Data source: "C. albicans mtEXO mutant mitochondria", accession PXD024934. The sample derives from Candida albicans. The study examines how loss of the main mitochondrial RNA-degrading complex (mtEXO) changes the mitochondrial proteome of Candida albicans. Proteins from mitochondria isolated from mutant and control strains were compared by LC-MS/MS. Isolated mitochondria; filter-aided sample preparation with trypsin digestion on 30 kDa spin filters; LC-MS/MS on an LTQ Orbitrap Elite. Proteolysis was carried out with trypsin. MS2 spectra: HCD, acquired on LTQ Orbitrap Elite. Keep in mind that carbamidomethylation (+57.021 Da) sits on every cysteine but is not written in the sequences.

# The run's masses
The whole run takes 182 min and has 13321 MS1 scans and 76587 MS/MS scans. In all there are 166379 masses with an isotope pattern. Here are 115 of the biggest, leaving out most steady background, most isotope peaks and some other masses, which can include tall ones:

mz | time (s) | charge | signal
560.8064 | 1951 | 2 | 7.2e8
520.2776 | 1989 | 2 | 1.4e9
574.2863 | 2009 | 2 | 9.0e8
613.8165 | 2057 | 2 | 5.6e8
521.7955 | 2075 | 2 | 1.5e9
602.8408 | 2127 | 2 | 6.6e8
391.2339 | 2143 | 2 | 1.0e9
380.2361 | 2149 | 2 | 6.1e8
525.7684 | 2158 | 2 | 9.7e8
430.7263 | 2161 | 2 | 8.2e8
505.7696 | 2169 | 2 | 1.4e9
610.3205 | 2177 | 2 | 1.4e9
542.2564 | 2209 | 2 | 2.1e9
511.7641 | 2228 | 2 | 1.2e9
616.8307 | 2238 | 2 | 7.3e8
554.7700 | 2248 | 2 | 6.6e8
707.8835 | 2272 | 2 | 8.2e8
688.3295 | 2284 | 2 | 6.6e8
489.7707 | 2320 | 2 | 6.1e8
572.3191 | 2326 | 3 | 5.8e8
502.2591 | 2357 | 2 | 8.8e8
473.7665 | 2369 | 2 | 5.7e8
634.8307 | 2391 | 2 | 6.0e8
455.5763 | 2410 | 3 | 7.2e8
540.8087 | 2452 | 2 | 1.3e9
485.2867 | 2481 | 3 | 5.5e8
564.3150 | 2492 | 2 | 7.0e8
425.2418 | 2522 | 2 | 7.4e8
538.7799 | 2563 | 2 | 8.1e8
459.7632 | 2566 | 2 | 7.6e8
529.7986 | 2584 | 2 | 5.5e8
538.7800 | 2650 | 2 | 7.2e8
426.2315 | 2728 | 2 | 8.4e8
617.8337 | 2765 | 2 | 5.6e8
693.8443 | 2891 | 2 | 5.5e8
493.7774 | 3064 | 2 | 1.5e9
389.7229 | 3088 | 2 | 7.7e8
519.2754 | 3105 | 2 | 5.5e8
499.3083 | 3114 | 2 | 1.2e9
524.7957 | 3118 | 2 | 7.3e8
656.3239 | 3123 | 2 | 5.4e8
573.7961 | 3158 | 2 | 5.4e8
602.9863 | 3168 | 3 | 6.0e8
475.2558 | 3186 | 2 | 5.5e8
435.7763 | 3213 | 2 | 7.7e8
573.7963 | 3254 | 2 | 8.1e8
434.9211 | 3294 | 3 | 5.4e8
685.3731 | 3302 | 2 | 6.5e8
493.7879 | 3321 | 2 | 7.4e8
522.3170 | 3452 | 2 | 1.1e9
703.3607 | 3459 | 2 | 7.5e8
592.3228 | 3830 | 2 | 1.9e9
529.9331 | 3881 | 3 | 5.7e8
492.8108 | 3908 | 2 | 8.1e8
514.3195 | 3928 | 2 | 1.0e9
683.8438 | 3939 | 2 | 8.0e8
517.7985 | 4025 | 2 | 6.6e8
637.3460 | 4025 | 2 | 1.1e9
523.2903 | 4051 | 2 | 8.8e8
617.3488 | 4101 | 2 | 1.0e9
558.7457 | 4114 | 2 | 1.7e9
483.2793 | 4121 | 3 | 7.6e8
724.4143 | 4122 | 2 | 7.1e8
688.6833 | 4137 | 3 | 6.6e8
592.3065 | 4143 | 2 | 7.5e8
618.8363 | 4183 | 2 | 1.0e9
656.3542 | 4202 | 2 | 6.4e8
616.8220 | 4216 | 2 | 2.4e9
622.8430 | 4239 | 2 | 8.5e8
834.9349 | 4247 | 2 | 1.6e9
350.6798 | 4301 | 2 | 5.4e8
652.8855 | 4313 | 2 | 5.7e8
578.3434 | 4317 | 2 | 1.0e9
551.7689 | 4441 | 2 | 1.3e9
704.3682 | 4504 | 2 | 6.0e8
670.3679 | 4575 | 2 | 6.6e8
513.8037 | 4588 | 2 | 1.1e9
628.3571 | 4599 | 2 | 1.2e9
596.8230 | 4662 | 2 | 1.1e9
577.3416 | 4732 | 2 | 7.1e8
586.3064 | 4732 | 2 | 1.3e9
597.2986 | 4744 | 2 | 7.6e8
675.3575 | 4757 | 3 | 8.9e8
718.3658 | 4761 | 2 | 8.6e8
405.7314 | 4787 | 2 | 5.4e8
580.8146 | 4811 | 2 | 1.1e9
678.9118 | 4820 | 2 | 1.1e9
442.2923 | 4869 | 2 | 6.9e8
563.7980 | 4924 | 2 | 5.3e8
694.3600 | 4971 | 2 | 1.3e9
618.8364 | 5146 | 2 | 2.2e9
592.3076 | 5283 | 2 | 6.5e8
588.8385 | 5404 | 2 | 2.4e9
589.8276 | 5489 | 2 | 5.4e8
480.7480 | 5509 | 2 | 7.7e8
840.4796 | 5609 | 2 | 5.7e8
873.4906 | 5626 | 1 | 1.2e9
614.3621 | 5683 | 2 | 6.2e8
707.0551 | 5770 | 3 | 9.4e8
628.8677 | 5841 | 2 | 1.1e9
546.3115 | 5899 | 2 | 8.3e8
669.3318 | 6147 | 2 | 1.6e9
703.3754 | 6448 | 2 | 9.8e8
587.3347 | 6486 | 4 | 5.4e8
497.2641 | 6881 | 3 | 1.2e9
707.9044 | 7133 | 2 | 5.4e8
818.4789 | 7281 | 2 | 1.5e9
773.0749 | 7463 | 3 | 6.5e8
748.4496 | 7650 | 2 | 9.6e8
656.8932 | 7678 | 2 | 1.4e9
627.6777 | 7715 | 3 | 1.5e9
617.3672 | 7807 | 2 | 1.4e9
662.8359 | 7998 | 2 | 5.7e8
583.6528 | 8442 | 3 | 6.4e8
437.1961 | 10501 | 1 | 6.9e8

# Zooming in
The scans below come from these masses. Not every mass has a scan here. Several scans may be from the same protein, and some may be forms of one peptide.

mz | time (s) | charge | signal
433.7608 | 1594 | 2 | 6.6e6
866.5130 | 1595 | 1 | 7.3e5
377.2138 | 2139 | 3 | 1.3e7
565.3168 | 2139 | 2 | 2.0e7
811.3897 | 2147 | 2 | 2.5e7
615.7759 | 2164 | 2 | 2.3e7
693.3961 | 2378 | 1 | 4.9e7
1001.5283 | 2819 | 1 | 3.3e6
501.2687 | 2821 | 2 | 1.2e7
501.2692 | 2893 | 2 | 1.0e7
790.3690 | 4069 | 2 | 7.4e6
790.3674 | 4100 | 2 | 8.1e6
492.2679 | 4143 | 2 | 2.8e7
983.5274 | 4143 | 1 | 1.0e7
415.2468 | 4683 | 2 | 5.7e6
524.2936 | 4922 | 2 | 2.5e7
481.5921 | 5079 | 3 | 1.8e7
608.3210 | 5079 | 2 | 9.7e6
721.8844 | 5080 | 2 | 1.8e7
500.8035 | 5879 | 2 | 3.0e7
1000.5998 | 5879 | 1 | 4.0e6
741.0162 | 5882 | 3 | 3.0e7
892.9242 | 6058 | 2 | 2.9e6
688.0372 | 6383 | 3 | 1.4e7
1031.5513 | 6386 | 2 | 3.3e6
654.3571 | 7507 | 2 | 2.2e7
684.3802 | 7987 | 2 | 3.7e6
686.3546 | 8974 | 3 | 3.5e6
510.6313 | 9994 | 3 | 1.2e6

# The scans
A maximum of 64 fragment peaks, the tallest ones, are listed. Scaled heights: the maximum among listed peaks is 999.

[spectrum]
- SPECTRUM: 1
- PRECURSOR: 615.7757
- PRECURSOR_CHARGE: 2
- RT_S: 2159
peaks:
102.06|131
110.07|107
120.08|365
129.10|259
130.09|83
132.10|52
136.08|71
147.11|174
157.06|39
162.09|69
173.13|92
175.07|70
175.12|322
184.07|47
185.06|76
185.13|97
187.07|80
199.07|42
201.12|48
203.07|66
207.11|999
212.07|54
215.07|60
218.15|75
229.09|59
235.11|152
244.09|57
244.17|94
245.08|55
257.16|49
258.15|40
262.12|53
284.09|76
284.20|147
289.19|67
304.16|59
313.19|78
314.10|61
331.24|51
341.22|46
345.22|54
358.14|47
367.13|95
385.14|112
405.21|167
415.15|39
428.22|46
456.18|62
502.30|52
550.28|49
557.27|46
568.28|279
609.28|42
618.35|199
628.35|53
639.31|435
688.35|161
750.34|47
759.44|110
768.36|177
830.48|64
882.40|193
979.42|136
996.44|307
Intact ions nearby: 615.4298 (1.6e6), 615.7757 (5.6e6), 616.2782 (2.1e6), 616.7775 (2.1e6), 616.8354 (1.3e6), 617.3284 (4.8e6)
Possible peptides:
1. SFNNEAYTER	0.99
From: Phospholipid/glycerol acyltransferase domain-containing protein (CAALFM_C209070CA, A0A1D8PIC6)
Assigned peaks:
- Imm-E, 102.06
- Imm-F, 120.08
- Imm-Y, 136.08
- y1, 175.12
- a2, 207.11
- internal-NN, 229.09
- b2, 235.11
- internal-NE, 244.09
- internal-FN, 262.12
- y2, 304.16
- internal-NNE, 358.14
- y3, 405.21
- y4, 568.28
- y5, 639.31
- y6-18, 750.34
- y6, 768.36
- y7, 882.40
- y8-17, 979.42
- y8, 996.44

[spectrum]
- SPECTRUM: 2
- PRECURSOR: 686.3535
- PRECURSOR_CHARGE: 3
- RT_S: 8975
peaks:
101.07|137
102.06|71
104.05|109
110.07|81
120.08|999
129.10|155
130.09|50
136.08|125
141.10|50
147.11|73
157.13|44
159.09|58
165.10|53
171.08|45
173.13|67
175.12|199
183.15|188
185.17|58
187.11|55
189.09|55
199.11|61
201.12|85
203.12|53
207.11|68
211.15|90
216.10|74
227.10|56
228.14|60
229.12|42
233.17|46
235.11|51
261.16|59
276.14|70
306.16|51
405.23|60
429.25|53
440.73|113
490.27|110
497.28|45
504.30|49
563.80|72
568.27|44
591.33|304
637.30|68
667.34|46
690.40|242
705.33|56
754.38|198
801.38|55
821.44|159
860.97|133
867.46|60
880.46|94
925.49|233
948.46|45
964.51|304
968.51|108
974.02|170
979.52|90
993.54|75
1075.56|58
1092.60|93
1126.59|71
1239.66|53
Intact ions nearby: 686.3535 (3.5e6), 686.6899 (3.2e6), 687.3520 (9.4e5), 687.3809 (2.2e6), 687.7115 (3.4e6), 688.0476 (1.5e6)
Possible peptides:
1. NTDFNLLFQPISVTYER	0.99
From: Phospholipid/glycerol acyltransferase domain-containing protein (CAALFM_C209070CA, A0A1D8PIC6)
Assigned peaks:
- Imm-Q, 101.07
- Imm-E, 102.06
- Imm-F, 120.08
- Imm-Y, 136.08
- y1, 175.12
- b2, 216.10
- y4, 568.27
- y5, 667.34
- b6, 705.33
- y6, 754.38
- b7-17, 801.38
- y7, 867.46
- b8-17, 948.46
- y8, 964.51
- y10, 1239.66

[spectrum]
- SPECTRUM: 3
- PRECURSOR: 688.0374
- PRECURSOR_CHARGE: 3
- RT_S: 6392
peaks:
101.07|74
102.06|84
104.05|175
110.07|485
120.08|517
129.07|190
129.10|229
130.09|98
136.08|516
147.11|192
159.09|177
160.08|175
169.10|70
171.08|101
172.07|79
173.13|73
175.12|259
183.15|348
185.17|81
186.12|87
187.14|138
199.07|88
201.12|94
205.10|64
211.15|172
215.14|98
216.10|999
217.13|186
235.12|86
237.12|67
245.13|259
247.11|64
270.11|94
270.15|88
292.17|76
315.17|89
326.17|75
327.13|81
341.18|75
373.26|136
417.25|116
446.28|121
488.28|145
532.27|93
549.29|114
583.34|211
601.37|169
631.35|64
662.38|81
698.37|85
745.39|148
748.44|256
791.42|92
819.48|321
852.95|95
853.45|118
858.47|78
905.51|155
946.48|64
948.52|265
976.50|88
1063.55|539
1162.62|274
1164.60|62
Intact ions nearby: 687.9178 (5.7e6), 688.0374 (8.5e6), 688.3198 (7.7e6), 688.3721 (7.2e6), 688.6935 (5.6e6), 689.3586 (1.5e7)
Possible peptides:
1. FPLPIDKETYINVDGNVK	0.90
From: Phospholipid/glycerol acyltransferase domain-containing protein (CAALFM_C209070CA, A0A1D8PIC6)
Assigned peaks:
- Imm-E, 102.06
- Imm-F, 120.08
- y1-18, 129.10
- y1-17, 130.09
- Imm-Y, 136.08
- y1, 147.11
- a2, 217.13
- b2, 245.13
- internal-PID, 326.17
- y4, 417.25
- y5, 532.27
- y6, 631.35
- y7, 745.39
- y15^2+, 852.95
- y15^2+ M+1, 853.45
- y8, 858.47

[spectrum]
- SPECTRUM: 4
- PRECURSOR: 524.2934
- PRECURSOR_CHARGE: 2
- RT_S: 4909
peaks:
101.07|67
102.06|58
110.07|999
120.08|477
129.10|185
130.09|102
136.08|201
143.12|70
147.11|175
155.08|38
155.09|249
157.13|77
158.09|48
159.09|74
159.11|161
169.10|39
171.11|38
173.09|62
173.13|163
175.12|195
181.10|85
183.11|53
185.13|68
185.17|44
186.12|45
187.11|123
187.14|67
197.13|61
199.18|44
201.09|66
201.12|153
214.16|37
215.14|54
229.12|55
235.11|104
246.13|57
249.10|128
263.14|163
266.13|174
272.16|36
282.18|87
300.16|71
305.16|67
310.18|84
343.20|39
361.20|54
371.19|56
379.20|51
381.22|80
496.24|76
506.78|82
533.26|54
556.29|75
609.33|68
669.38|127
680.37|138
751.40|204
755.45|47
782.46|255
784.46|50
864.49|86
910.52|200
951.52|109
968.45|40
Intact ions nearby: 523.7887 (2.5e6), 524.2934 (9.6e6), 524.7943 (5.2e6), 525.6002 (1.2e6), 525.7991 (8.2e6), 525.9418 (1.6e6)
Possible peptides:
1. HQILSFFR	0.99
From: Phospholipid/glycerol acyltransferase domain-containing protein (CAALFM_C209070CA, A0A1D8PIC6)
Assigned peaks:
- Imm-Q, 101.07
- Imm-H, 110.07
- Imm-F, 120.08
- y1-17, 158.09
- y1, 175.12
- b2-17, 249.10
- b2, 266.13
- y2-17, 305.16
- b3-18, 361.20
- y4, 556.29
- y5, 669.38
- y6, 782.46
- y7, 910.52

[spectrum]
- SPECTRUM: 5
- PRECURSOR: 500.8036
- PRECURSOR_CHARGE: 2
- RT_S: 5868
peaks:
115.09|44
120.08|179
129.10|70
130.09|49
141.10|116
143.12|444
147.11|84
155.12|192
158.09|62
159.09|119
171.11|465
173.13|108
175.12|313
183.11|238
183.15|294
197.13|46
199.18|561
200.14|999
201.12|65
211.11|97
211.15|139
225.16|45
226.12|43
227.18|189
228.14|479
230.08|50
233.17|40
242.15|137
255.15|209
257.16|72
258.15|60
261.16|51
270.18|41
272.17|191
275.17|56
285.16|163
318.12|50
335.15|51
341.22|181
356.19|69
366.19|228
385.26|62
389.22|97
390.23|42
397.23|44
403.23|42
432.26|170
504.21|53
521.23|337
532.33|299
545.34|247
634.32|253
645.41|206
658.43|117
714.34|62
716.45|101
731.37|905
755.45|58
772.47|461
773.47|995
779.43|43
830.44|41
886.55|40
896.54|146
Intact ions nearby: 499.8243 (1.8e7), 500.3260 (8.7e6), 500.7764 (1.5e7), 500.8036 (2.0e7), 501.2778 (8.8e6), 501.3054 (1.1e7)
Possible peptides:
1. NLGAIFIPR	0.99
From: Phospholipid/glycerol acyltransferase domain-containing protein (CAALFM_C209070CA, A0A1D8PIC6)
Assigned peaks:
- Imm-F, 120.08
- y1-17, 158.09
- y1, 175.12
- a2, 200.14
- b2-17, 211.11
- b2, 228.14
- internal-LGA, 242.15
- y2-17, 255.15
- a3, 257.16
- y2, 272.17
- b3, 285.16
- b4, 356.19
- y3, 385.26
- internal-GAIF, 389.22
- y4, 532.33
- y5, 645.41
- y6, 716.45
- y7, 773.47
- y8, 886.55
Probable second peptide in the scan: GLVPLWCR (2+), giving b2 171.11, b3 270.18, y2 335.15, y3 521.23, y4 634.32, y5 731.37, y6 830.44

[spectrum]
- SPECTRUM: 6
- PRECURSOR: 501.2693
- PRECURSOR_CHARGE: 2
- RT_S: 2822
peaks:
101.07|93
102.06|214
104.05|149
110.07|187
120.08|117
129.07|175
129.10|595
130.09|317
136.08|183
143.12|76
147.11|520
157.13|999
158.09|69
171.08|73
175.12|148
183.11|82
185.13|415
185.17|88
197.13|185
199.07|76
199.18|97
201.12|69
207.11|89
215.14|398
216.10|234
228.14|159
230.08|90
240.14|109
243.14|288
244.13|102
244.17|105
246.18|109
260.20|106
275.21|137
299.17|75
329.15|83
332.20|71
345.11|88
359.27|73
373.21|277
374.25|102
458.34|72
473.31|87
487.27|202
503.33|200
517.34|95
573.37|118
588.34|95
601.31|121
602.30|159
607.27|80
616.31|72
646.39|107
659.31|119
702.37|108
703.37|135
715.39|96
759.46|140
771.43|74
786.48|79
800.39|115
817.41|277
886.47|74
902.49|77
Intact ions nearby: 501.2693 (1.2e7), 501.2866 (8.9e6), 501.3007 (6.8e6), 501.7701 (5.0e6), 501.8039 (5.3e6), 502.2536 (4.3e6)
Possible peptides:
1. ALNDDVNLK	0.99
From: Phospholipid/glycerol acyltransferase domain-containing protein (CAALFM_C209070CA, A0A1D8PIC6)
Assigned peaks:
- y1-18, 129.10
- y1-17, 130.09
- y1, 147.11
- a2, 157.13
- b2, 185.13
- y2, 260.20
- b3, 299.17
- internal-DVN, 329.15
- internal-NDD, 345.11
- y4, 473.31
- y5, 588.34
- y6, 703.37
- y7-17, 800.39
- y7, 817.41

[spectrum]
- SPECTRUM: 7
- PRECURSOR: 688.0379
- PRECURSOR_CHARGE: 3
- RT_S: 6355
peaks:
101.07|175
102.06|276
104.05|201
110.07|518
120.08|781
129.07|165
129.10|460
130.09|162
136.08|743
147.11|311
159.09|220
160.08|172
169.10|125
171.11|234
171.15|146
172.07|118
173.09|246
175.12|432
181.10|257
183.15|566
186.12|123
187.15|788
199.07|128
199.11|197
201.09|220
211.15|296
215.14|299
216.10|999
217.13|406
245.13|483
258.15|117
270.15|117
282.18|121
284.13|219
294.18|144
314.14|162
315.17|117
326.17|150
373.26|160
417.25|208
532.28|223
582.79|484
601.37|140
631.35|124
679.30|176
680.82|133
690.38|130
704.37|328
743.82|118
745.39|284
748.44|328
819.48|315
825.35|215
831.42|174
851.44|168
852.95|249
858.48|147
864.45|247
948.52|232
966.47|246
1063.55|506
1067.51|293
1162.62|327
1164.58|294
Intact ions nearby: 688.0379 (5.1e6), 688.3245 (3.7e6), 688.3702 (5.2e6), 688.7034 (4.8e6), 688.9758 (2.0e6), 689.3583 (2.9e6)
The same precursor as scan 3. The peaks in common include that scan's b2, y1, y4, y5, y6, y7, y8 and y15^2+.
Possible peptides:
1. FPLPIDKETYINVDGNVK	0.90
From: Phospholipid/glycerol acyltransferase domain-containing protein (CAALFM_C209070CA, A0A1D8PIC6)
Assigned peaks:
- Imm-E, 102.06
- Imm-F, 120.08
- y1-18, 129.10
- y1-17, 130.09
- Imm-Y, 136.08
- y1, 147.11
- a2, 217.13
- b2, 245.13
- internal-PID, 326.17
- y4, 417.25
- y5, 532.28
- y6, 631.35
- y7, 745.39
- y15^2+, 852.95
- y8, 858.48

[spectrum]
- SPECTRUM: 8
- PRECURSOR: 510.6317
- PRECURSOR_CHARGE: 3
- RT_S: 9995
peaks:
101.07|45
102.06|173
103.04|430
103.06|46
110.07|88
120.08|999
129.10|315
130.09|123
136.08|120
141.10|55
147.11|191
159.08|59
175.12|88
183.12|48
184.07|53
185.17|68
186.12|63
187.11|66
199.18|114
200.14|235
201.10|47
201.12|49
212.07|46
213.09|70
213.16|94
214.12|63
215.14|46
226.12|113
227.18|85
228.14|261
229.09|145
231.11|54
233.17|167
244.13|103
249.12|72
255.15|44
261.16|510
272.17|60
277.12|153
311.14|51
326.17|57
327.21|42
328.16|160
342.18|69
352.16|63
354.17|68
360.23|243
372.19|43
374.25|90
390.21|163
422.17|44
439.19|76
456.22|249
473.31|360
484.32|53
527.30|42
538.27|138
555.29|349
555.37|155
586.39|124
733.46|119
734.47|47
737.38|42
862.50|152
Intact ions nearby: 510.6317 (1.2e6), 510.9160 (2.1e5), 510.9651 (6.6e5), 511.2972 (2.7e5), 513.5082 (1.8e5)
Possible peptides:
1. NLNNVIEFILVNK	0.99
From: Phospholipid/glycerol acyltransferase domain-containing protein (CAALFM_C209070CA, A0A1D8PIC6)
Assigned peaks:
- Imm-E, 102.06
- Imm-F, 120.08
- y1-18, 129.10
- y1-17, 130.09
- y1, 147.11
- internal-VI-28, 185.17
- internal-NV-28, 186.12
- internal-IL-28, 199.18
- a2, 200.14
- internal-NN-28, 201.10
- internal-VI, 213.16
- internal-NV, 214.12
- internal-IL, 227.18
- b2, 228.14
- internal-NN, 229.09
- y2-17, 244.13
- internal-EF-28, 249.12
- y2, 261.16
- internal-EF, 277.12
- internal-NNV, 328.16
- b3, 342.18
- y3, 360.23
- internal-IEF-18, 372.19
- internal-FIL, 374.25
- internal-IEF, 390.21
- b4-17, 439.19
- b4, 456.22
- y4, 473.31
- b5-17, 538.27
- b5, 555.29
- y5, 586.39
- y6, 733.46
- y7, 862.50

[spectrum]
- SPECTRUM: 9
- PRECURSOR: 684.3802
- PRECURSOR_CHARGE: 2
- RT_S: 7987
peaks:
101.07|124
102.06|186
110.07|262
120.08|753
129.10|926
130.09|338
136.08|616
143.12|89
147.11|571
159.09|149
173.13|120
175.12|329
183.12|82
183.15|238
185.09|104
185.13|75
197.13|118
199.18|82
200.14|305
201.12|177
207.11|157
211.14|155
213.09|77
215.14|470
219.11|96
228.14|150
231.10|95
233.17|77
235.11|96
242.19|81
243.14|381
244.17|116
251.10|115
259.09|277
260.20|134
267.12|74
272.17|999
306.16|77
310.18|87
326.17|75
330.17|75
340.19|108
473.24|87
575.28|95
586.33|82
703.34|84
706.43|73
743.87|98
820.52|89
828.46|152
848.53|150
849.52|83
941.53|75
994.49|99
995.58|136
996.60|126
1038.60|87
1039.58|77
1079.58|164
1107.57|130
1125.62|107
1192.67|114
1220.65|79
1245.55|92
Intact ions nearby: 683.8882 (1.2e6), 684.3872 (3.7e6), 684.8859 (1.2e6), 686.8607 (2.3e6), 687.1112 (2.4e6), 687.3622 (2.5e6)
Possible peptides:
1. IESPIELLYYK	0.99
From: Phospholipid/glycerol acyltransferase domain-containing protein (CAALFM_C209070CA, A0A1D8PIC6)
Assigned peaks:
- Imm-E, 102.06
- y1-18, 129.10
- y1-17, 130.09
- Imm-Y, 136.08
- y1, 147.11
- a2, 215.14
- b2, 243.14
- y2, 310.18
- b3, 330.17
- internal-PIE, 340.19
- y3, 473.24
- y4, 586.33
- y6, 828.46
- y7, 941.53
- y8, 1038.60
- y9, 1125.62

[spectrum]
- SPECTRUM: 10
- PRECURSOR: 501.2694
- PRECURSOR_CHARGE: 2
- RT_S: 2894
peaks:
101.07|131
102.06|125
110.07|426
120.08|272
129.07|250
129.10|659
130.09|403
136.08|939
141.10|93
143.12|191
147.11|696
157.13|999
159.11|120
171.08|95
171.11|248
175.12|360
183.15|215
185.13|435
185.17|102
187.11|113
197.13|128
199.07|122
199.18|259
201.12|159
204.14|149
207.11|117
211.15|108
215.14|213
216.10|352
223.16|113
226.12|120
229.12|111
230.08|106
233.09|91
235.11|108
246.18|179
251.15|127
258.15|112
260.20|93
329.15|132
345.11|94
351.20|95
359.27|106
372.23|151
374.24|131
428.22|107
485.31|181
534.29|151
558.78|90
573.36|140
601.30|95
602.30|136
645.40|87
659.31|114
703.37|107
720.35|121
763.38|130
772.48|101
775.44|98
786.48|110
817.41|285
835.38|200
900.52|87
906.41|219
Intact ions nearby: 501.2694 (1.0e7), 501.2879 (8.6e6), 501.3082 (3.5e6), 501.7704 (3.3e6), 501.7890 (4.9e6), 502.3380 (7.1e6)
Same precursor as scan 6. The peaks in common include that scan's b2, y1, y2, y6 and y7.
Possible peptides:
1. ALNDDVNLK	0.99
From: Phospholipid/glycerol acyltransferase domain-containing protein (CAALFM_C209070CA, A0A1D8PIC6)
Assigned peaks:
- y1-18, 129.10
- y1-17, 130.09
- y1, 147.11
- a2, 157.13
- b2, 185.13
- y2, 260.20
- internal-DVN, 329.15
- internal-NDD, 345.11
- y3, 374.24
- y6, 703.37
- y7, 817.41

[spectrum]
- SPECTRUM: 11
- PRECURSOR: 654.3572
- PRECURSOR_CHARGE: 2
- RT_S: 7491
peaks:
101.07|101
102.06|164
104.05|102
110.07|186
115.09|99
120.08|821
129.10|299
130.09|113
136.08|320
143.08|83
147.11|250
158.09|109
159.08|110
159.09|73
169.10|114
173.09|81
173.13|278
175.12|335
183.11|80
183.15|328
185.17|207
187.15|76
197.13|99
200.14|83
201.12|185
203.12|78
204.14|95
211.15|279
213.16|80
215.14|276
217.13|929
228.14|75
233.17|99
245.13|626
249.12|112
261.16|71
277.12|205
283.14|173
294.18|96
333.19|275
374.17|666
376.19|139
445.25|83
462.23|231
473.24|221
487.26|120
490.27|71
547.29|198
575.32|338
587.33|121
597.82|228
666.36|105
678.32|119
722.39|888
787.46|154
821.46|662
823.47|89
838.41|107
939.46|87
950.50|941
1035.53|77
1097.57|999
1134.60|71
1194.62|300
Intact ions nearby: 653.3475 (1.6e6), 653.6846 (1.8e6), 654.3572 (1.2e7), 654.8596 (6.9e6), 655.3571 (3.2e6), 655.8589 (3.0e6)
Possible peptides:
1. IPFEVFIEGTR	0.99
From: Phospholipid/glycerol acyltransferase domain-containing protein (CAALFM_C209070CA, A0A1D8PIC6)
Assigned peaks:
- Imm-E, 102.06
- Imm-F, 120.08
- y1-17, 158.09
- internal-GT, 159.08
- y1, 175.12
- a2, 183.15
- b2, 211.15
- internal-PF-28, 217.13
- internal-FI-28, 233.17
- internal-PF, 245.13
- internal-FE-28, 249.12
- internal-FI, 261.16
- internal-FE, 277.12
- y3, 333.19
- internal-PFE, 374.17
- internal-FEV, 376.19
- y4, 462.23
- internal-PFEV, 473.24
- b4, 487.26
- y5, 575.32
- y10^2+, 597.82
- y6, 722.39
- y7, 821.46
- y8, 950.50
- y9, 1097.57
- y10, 1194.62

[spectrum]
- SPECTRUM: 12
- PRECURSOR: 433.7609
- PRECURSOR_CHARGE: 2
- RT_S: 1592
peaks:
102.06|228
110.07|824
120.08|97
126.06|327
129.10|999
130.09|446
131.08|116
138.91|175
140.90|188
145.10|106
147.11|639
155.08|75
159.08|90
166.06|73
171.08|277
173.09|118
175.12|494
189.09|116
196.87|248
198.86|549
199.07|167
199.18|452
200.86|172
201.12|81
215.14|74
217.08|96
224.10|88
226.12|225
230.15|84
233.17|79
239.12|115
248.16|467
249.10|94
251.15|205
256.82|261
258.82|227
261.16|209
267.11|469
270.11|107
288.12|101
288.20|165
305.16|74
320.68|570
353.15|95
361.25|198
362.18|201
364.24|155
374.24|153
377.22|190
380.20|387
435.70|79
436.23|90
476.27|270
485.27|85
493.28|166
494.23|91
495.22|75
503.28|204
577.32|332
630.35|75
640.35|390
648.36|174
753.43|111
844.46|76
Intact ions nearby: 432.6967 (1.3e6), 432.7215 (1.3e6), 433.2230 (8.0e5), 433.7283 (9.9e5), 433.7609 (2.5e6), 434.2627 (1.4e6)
Possible peptides:
1. ILHEINK	0.99
From: Phospholipid/glycerol acyltransferase domain-containing protein (CAALFM_C209070CA, A0A1D8PIC6)
Assigned peaks:
- Imm-E, 102.06
- Imm-H, 110.07
- y1-18, 129.10
- y1-17, 130.09
- y1, 147.11
- a2, 199.18
- y2, 261.16
- y5^2+, 320.68
- internal-LHE-18, 362.18
- b3, 364.24
- y3, 374.24
- y6^2+, 377.22
- internal-LHE, 380.20
- y4-18, 485.27
- b4, 493.28
- y4, 503.28
- y5, 640.35
- y6, 753.43
Probable second peptide in the scan: ESATDLTK (2+), giving b2 217.08, y2 248.16, b3 288.12, y3 361.25, y4 476.27, y5 577.32, y6 648.36

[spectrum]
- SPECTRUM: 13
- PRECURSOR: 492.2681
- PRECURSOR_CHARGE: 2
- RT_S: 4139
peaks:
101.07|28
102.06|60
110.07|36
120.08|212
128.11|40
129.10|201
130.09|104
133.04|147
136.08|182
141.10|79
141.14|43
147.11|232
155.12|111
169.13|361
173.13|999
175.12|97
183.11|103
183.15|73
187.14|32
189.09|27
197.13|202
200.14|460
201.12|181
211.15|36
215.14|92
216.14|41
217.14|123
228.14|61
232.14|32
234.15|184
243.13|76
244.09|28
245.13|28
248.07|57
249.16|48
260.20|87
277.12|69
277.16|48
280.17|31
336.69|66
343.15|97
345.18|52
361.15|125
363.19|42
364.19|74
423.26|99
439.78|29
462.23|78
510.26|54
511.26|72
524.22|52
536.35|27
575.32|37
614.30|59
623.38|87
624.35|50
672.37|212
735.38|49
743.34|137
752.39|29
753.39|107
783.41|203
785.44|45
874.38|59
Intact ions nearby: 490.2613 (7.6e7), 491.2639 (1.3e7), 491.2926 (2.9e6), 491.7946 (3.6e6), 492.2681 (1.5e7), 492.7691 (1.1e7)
Possible peptides:
1. SLCSIYLK	0.99
From: Phospholipid/glycerol acyltransferase domain-containing protein (CAALFM_C209070CA, A0A1D8PIC6)
Assigned peaks:
- y1-18, 129.10
- y1-17, 130.09
- Imm-C(cam), 133.04
- Imm-Y, 136.08
- y1, 147.11
- a2, 173.13
- b2-18, 183.11
- b2, 201.12
- y2, 260.20
- b3-18, 343.15
- b3, 361.15
- internal-SIY, 364.19
- y3, 423.26
- internal-CSIY, 524.22
- y4, 536.35
- y5, 623.38
- y6, 783.41

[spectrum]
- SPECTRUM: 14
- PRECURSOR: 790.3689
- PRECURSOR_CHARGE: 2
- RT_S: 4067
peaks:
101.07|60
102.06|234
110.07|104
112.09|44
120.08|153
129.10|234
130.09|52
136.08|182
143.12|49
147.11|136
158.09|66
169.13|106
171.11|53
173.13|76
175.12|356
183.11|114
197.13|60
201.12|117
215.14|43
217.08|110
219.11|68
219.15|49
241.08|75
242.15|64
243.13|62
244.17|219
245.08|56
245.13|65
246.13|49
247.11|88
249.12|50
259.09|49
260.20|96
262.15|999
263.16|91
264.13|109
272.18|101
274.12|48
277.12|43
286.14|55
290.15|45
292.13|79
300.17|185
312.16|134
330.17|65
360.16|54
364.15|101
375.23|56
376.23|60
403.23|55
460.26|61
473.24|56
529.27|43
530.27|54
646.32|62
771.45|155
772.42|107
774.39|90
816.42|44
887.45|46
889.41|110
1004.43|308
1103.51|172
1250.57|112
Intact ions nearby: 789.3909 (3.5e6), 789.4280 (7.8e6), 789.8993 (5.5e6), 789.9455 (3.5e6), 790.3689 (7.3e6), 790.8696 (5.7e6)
Possible peptides:
1. ISEFVDDQNEIDR	0.99
From: Phospholipid/glycerol acyltransferase domain-containing protein (CAALFM_C209070CA, A0A1D8PIC6)
Assigned peaks:
- Imm-Q, 101.07
- Imm-E, 102.06
- Imm-R-17, 112.09
- Imm-F, 120.08
- y1-17, 158.09
- a2, 173.13
- y1, 175.12
- b2-18, 183.11
- b2, 201.12
- y2, 290.15
- b3-18, 312.16
- b3, 330.17
- internal-SEF, 364.15
- y3, 403.23
- y5, 646.32
- y7, 889.41
- y8, 1004.43
- y9, 1103.51
- y10, 1250.57

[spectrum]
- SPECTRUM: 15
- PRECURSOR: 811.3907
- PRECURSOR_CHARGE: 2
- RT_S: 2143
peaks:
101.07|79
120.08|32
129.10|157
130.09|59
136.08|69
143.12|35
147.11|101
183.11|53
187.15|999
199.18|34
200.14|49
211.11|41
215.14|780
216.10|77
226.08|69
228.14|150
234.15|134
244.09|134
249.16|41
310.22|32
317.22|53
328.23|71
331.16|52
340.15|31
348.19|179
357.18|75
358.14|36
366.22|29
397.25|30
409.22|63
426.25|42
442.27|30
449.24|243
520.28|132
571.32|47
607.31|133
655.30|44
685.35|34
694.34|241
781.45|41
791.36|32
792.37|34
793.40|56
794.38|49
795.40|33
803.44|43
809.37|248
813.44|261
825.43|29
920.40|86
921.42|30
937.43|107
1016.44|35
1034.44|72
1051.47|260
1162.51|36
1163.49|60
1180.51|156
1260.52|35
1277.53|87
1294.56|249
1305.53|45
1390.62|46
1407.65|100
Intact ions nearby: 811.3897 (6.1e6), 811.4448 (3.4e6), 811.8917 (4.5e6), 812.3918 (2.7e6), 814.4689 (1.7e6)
Possible peptides:
1. TLLNENQDSSATNSK	0.99
From: Phospholipid/glycerol acyltransferase domain-containing protein (CAALFM_C209070CA, A0A1D8PIC6)
Assigned peaks:
- Imm-Q, 101.07
- y1-18, 129.10
- y1-17, 130.09
- y1, 147.11
- a2, 187.15
- internal-LN-28, 200.14
- b2, 215.14
- internal-TN, 216.10
- internal-NE-18, 226.08
- internal-LN, 228.14
- y2, 234.15
- internal-NE, 244.09
- b3-18, 310.22
- b3, 328.23
- y3-17, 331.16
- y3, 348.19
- internal-LNE, 357.18
- internal-NEN, 358.14
- b4, 442.27
- y4, 449.24
- y5, 520.28
- b5, 571.32
- y6, 607.31
- y7, 694.34
- y8-18, 791.36
- b7-18, 795.40
- y8, 809.37
- y9-17, 920.40
- y9, 937.43
- y10-17, 1034.44
- y10, 1051.47
- y11-18, 1162.51
- y11-17, 1163.49
- y11, 1180.51
- y12-17, 1277.53
- y12, 1294.56
- y13-17, 1390.62
- y13, 1407.65

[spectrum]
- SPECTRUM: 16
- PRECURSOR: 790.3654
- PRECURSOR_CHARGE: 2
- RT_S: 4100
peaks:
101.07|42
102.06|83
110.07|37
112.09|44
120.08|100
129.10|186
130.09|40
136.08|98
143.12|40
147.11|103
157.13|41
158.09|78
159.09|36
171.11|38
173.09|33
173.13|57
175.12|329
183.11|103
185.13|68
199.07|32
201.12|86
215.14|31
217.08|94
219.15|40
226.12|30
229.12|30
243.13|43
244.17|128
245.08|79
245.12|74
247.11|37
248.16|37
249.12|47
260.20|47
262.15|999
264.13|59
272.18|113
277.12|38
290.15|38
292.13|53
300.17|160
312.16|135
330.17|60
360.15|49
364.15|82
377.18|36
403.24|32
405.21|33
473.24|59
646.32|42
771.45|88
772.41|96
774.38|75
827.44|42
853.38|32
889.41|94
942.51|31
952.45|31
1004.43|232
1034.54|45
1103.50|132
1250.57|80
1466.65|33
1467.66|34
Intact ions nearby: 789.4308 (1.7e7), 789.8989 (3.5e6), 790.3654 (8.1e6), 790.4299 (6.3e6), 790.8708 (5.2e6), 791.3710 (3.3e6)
Same precursor as scan 14. The peaks in common include that scan's y1, y2, y3, y5, y7, y8, y9 and y10.
Possible peptides:
1. ISEFVDDQNEIDR	0.90
From: Phospholipid/glycerol acyltransferase domain-containing protein (CAALFM_C209070CA, A0A1D8PIC6)
Assigned peaks:
- Imm-Q, 101.07
- Imm-E, 102.06
- Imm-R-17, 112.09
- Imm-F, 120.08
- y1-17, 158.09
- a2, 173.13
- y1, 175.12
- b2-18, 183.11
- b2, 201.12
- y2, 290.15
- b3-18, 312.16
- b3, 330.17
- internal-SEF, 364.15
- y3, 403.24
- y5, 646.32
- y6, 774.38
- y7, 889.41
- y8, 1004.43
- y9, 1103.50
- y10, 1250.57
- y12, 1466.65
- y12 M+1, 1467.66

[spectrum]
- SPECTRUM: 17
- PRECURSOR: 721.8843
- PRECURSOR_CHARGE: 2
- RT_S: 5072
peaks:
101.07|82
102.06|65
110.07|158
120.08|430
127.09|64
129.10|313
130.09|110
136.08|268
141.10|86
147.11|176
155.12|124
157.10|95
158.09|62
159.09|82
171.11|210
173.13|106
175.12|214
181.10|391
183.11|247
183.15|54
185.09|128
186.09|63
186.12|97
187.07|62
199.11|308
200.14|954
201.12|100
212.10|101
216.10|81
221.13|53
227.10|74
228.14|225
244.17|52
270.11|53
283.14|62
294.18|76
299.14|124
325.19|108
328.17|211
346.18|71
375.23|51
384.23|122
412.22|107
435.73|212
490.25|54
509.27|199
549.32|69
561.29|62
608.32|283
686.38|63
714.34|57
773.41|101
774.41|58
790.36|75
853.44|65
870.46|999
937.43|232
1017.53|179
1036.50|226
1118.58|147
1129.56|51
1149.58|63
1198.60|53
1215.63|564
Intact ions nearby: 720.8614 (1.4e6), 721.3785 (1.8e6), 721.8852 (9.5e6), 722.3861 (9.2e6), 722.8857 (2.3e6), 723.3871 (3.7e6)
Possible peptides:
1. NLPTFPSHNFIR	0.99
From: Phospholipid/glycerol acyltransferase domain-containing protein (CAALFM_C209070CA, A0A1D8PIC6)
Assigned peaks:
- Imm-H, 110.07
- Imm-F, 120.08
- internal-PS-28, 157.10
- y1-17, 158.09
- internal-PT-28, 171.11
- y1, 175.12
- internal-PT-18, 181.10
- internal-PS, 185.09
- internal-PT, 199.11
- a2, 200.14
- b2, 228.14
- b3, 325.19
- internal-PTF-18, 328.17
- internal-PTF, 346.18
- y7^2+, 435.73
- y8^2+, 509.27
- y4, 549.32
- y10^2+, 608.32
- y5, 686.38
- y6, 773.41
- y7-17, 853.44
- y7, 870.46
- y8, 1017.53
- y9, 1118.58
- y10-17, 1198.60
- y10, 1215.63

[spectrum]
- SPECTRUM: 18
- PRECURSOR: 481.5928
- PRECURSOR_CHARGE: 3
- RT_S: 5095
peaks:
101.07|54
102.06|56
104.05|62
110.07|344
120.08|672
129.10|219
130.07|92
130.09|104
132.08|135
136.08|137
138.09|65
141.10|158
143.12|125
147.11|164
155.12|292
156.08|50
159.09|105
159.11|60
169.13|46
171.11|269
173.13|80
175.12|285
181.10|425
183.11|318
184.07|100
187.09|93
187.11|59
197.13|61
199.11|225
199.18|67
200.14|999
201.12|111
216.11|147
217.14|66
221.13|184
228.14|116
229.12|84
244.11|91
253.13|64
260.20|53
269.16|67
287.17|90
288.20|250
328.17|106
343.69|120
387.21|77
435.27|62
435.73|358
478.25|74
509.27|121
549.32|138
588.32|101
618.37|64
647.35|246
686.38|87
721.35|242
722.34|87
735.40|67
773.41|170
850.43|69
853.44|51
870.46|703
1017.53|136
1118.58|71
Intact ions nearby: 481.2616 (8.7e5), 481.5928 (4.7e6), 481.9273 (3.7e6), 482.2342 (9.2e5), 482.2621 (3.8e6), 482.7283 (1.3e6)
Same neutral mass as scan 17, at another charge and at about the same time. The peaks in common include scan 17's y4, y5, y6, y7, y7^2+, y8, y8^2+ and y9.
Possible peptides:
1. NLPTFPSHNFIR	0.99
From: Phospholipid/glycerol acyltransferase domain-containing protein (CAALFM_C209070CA, A0A1D8PIC6)
Assigned peaks:
- Imm-H, 110.07
- Imm-F, 120.08
- internal-PT-28, 171.11
- y1, 175.12
- internal-PT-18, 181.10
- internal-PT, 199.11
- a2, 200.14
- b2, 228.14
- y2, 288.20
- y5^2+, 343.69
- y6^2+, 387.21
- y3, 435.27
- y7^2+, 435.73
- y8^2+, 509.27
- y4, 549.32
- y5, 686.38
- y6, 773.41
- y7-17, 853.44
- y7, 870.46
- y8, 1017.53
- y9, 1118.58

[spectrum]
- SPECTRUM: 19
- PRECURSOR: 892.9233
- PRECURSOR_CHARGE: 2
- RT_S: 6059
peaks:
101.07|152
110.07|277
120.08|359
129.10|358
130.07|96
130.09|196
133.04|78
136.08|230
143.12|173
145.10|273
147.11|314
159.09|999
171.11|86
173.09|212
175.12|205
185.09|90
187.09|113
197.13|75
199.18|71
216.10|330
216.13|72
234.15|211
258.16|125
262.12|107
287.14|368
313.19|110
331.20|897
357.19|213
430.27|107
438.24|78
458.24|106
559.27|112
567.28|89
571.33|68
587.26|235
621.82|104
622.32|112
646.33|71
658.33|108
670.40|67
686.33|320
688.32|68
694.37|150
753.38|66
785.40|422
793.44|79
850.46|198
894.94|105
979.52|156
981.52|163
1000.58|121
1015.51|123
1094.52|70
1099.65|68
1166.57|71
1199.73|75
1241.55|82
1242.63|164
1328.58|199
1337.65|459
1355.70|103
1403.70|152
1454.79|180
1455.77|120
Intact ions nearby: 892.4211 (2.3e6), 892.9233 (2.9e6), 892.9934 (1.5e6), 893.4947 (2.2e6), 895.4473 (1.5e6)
Possible peptides:
1. GIWVSNQDMSDLYQK picked at isotope +1	0.99
From: Phospholipid/glycerol acyltransferase domain-containing protein (CAALFM_C209070CA, A0A1D8PIC6)
Assigned peaks:
- Imm-Q, 101.07
- y1-18, 129.10
- y1-17, 130.09
- Imm-Y, 136.08
- a2, 143.12
- y1, 147.11
- Imm-W, 159.09
- b2, 171.11
- b3, 357.19
- y3, 438.24
- y6, 753.38
- b7, 785.40
- y10, 1241.55
- y11, 1328.58

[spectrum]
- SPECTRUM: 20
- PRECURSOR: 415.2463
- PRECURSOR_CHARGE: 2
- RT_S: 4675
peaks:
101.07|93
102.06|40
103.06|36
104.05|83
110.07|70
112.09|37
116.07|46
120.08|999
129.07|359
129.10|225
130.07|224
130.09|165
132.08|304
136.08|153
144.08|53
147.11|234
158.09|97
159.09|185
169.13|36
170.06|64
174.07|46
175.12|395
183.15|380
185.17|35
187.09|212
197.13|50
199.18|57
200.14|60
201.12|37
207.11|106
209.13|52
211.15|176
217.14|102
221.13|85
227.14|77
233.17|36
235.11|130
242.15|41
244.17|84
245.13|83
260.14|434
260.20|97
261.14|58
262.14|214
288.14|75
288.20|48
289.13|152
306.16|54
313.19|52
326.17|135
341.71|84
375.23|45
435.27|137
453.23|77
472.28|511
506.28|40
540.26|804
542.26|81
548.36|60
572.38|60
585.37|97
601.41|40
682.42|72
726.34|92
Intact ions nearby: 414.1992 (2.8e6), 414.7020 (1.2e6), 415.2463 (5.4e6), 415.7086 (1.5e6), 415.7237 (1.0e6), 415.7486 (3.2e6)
Possible peptides:
1. FPLPIDK	0.99
From: Phospholipid/glycerol acyltransferase domain-containing protein (CAALFM_C209070CA, A0A1D8PIC6)
Assigned peaks:
- Imm-F, 120.08
- y1-18, 129.10
- y1-17, 130.09
- y1, 147.11
- a2, 217.14
- b2, 245.13
- y2, 262.14
- internal-PID, 326.17
- y6^2+, 341.71
- y4, 472.28
- y5, 585.37
- y6, 682.42

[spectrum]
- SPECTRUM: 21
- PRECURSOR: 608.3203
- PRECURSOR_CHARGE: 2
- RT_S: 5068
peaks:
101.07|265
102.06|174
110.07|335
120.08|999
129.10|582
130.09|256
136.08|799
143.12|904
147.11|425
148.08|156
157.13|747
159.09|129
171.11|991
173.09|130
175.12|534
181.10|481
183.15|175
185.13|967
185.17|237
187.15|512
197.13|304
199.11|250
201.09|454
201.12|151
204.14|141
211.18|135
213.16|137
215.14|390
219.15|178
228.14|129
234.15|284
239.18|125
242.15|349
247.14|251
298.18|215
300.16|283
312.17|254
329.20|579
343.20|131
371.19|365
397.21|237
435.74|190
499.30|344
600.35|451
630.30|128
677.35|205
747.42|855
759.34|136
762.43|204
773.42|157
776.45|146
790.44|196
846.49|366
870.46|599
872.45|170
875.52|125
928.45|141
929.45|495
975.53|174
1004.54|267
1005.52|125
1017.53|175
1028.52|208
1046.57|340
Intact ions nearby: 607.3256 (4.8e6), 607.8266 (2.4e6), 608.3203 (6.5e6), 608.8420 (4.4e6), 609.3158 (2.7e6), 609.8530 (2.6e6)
Against scan 17, the neutral mass is about 227.13 Da lighter. The two peak together, so the shorter may have broken off the longer in the ion source. Recurring here: scan 17's y1, y6, y7, y7^2+ and y8.
Possible peptides:
1. PTFPSHNFIR	0.75
2. another sequence or form	0.25
From: Phospholipid/glycerol acyltransferase domain-containing protein (CAALFM_C209070CA, A0A1D8PIC6), if the peptide is right
Assigned peaks:
- Imm-H, 110.07
- Imm-F, 120.08
- a2, 171.11
- y1, 175.12
- b2-18, 181.10
- b2, 199.11
- y7^2+, 435.74
- y6, 773.42
- y7, 870.46
- b8, 928.45
- y8, 1017.53

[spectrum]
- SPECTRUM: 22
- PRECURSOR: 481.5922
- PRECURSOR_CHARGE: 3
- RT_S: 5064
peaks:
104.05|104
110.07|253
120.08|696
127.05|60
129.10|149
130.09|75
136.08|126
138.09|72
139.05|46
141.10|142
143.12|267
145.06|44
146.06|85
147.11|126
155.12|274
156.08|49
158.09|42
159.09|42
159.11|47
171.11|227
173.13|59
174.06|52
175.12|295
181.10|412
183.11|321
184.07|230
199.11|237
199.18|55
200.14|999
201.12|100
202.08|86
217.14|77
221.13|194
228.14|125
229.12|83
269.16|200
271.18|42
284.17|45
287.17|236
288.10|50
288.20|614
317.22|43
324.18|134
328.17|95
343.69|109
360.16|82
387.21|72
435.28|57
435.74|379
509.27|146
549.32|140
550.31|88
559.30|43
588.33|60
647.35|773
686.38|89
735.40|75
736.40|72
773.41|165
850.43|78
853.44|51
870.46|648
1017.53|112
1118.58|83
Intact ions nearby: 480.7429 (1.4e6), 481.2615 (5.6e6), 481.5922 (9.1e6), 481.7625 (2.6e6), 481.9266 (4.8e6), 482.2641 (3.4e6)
Same neutral mass as scan 17, at another charge and at about the same time. Shared peaks include that scan's y4, y5, y6, y7, y7^2+, y8, y8^2+ and y9.
Possible peptides:
1. NLPTFPSHNFIR	0.99
From: Phospholipid/glycerol acyltransferase domain-containing protein (CAALFM_C209070CA, A0A1D8PIC6)
Assigned peaks:
- Imm-H, 110.07
- Imm-F, 120.08
- y1-17, 158.09
- internal-PT-28, 171.11
- y1, 175.12
- internal-PT-18, 181.10
- internal-PT, 199.11
- a2, 200.14
- b2, 228.14
- y2-17, 271.18
- y2, 288.20
- y5^2+, 343.69
- y6^2+, 387.21
- y3, 435.28
- y7^2+, 435.74
- y8^2+, 509.27
- y4, 549.32
- y5, 686.38
- y6, 773.41
- y7-17, 853.44
- y7, 870.46
- y8, 1017.53
- y9, 1118.58

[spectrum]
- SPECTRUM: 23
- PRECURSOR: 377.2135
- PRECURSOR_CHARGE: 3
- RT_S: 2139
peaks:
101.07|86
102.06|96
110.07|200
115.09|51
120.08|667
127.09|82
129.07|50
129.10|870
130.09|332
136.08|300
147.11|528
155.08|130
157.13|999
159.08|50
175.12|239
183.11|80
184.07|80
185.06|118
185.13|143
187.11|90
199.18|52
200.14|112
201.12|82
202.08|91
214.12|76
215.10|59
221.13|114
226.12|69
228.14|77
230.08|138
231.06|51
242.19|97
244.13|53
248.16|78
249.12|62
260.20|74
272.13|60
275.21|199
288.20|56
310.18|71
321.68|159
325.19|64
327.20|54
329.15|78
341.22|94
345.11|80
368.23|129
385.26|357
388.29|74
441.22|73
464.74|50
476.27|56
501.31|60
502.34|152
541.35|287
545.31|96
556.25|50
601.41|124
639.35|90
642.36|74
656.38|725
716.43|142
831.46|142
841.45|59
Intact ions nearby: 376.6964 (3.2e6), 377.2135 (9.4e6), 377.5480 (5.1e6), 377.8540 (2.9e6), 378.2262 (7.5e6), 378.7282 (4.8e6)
Relative to scan 10, this peptide measures about 128.09 Da heavier. Recurring here: that scan's b2 and y1. Moved by the same mass: that scan's y2 to 388.29 (y3 here), y3 to 502.34 (y4 here), y6 to 831.46 (y7 here).
Possible peptides:
1. ALNDDVNLKK	0.99
From: Phospholipid/glycerol acyltransferase domain-containing protein (CAALFM_C209070CA, A0A1D8PIC6)
Assigned peaks:
- y1-18, 129.10
- y1-17, 130.09
- y1, 147.11
- a2, 157.13
- b2, 185.13
- y2, 275.21
- internal-VNL, 327.20
- internal-DVN, 329.15
- internal-NDD, 345.11
- y3, 388.29
- y8-17^2+, 464.74
- y4, 502.34
- y5, 601.41
- y6, 716.43
- y7, 831.46

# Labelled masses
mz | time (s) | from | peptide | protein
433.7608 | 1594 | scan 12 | ILHEINK | Phospholipid/glycerol acyltransferase domain-containing protein (A0A1D8PIC6)
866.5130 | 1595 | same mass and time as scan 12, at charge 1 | ILHEINK | Phospholipid/glycerol acyltransferase domain-containing protein (A0A1D8PIC6)
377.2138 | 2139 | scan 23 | ALNDDVNLKK | Phospholipid/glycerol acyltransferase domain-containing protein (A0A1D8PIC6)
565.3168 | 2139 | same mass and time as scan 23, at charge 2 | ALNDDVNLKK | Phospholipid/glycerol acyltransferase domain-containing protein (A0A1D8PIC6)
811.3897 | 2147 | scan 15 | TLLNENQDSSATNSK | Phospholipid/glycerol acyltransferase domain-containing protein (A0A1D8PIC6)
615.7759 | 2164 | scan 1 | SFNNEAYTER | Phospholipid/glycerol acyltransferase domain-containing protein (A0A1D8PIC6)
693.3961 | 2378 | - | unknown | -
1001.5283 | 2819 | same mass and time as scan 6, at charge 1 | ALNDDVNLK | Phospholipid/glycerol acyltransferase domain-containing protein (A0A1D8PIC6)
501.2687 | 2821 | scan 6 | ALNDDVNLK | Phospholipid/glycerol acyltransferase domain-containing protein (A0A1D8PIC6)
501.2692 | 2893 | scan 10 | ALNDDVNLK | Phospholipid/glycerol acyltransferase domain-containing protein (A0A1D8PIC6)
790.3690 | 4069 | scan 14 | ISEFVDDQNEIDR | Phospholipid/glycerol acyltransferase domain-containing protein (A0A1D8PIC6)
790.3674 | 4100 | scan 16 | ISEFVDDQNEIDR | Phospholipid/glycerol acyltransferase domain-containing protein (A0A1D8PIC6)
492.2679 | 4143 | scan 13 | SLCSIYLK | Phospholipid/glycerol acyltransferase domain-containing protein (A0A1D8PIC6)
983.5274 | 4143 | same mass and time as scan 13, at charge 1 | SLCSIYLK | Phospholipid/glycerol acyltransferase domain-containing protein (A0A1D8PIC6)
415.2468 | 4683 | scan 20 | FPLPIDK | Phospholipid/glycerol acyltransferase domain-containing protein (A0A1D8PIC6)
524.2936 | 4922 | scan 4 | HQILSFFR | Phospholipid/glycerol acyltransferase domain-containing protein (A0A1D8PIC6)
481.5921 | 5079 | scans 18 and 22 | NLPTFPSHNFIR | Phospholipid/glycerol acyltransferase domain-containing protein (A0A1D8PIC6)
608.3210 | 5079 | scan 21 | PTFPSHNFIR (uncertain) | Phospholipid/glycerol acyltransferase domain-containing protein (A0A1D8PIC6), if the peptide is right
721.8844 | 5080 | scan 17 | NLPTFPSHNFIR | Phospholipid/glycerol acyltransferase domain-containing protein (A0A1D8PIC6)
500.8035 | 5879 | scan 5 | NLGAIFIPR | Phospholipid/glycerol acyltransferase domain-containing protein (A0A1D8PIC6)
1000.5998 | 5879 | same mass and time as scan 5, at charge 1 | NLGAIFIPR | Phospholipid/glycerol acyltransferase domain-containing protein (A0A1D8PIC6)
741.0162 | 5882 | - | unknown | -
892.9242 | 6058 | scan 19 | GIWVSNQDMSDLYQK picked at isotope +1 | Phospholipid/glycerol acyltransferase domain-containing protein (A0A1D8PIC6)
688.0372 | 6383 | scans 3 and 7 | FPLPIDKETYINVDGNVK | Phospholipid/glycerol acyltransferase domain-containing protein (A0A1D8PIC6)
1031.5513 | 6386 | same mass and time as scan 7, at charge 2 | FPLPIDKETYINVDGNVK | Phospholipid/glycerol acyltransferase domain-containing protein (A0A1D8PIC6)
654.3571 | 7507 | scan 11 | IPFEVFIEGTR | Phospholipid/glycerol acyltransferase domain-containing protein (A0A1D8PIC6)
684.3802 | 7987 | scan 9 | IESPIELLYYK | Phospholipid/glycerol acyltransferase domain-containing protein (A0A1D8PIC6)
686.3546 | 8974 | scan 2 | NTDFNLLFQPISVTYER | Phospholipid/glycerol acyltransferase domain-containing protein (A0A1D8PIC6)
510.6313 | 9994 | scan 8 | NLNNVIEFILVNK | Phospholipid/glycerol acyltransferase domain-containing protein (A0A1D8PIC6)

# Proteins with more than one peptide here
- Scans 1, 2, 3, 4, 5, 6, 7, 8, 9, 10, 11, 12, 13, 14, 15, 16, 17, 18, 19, 20, 22 and 23: 17 peptides of Phospholipid/glycerol acyltransferase domain-containing protein (CAALFM_C209070CA, A0A1D8PIC6). These scans cover residues 29-46, 151-162, 179-193, 247-289, 305-312, 319-335, 404-426, 431-437, 478-492, 511-518 and 531-541 of its 803 residues. Scan 21 may belong here too.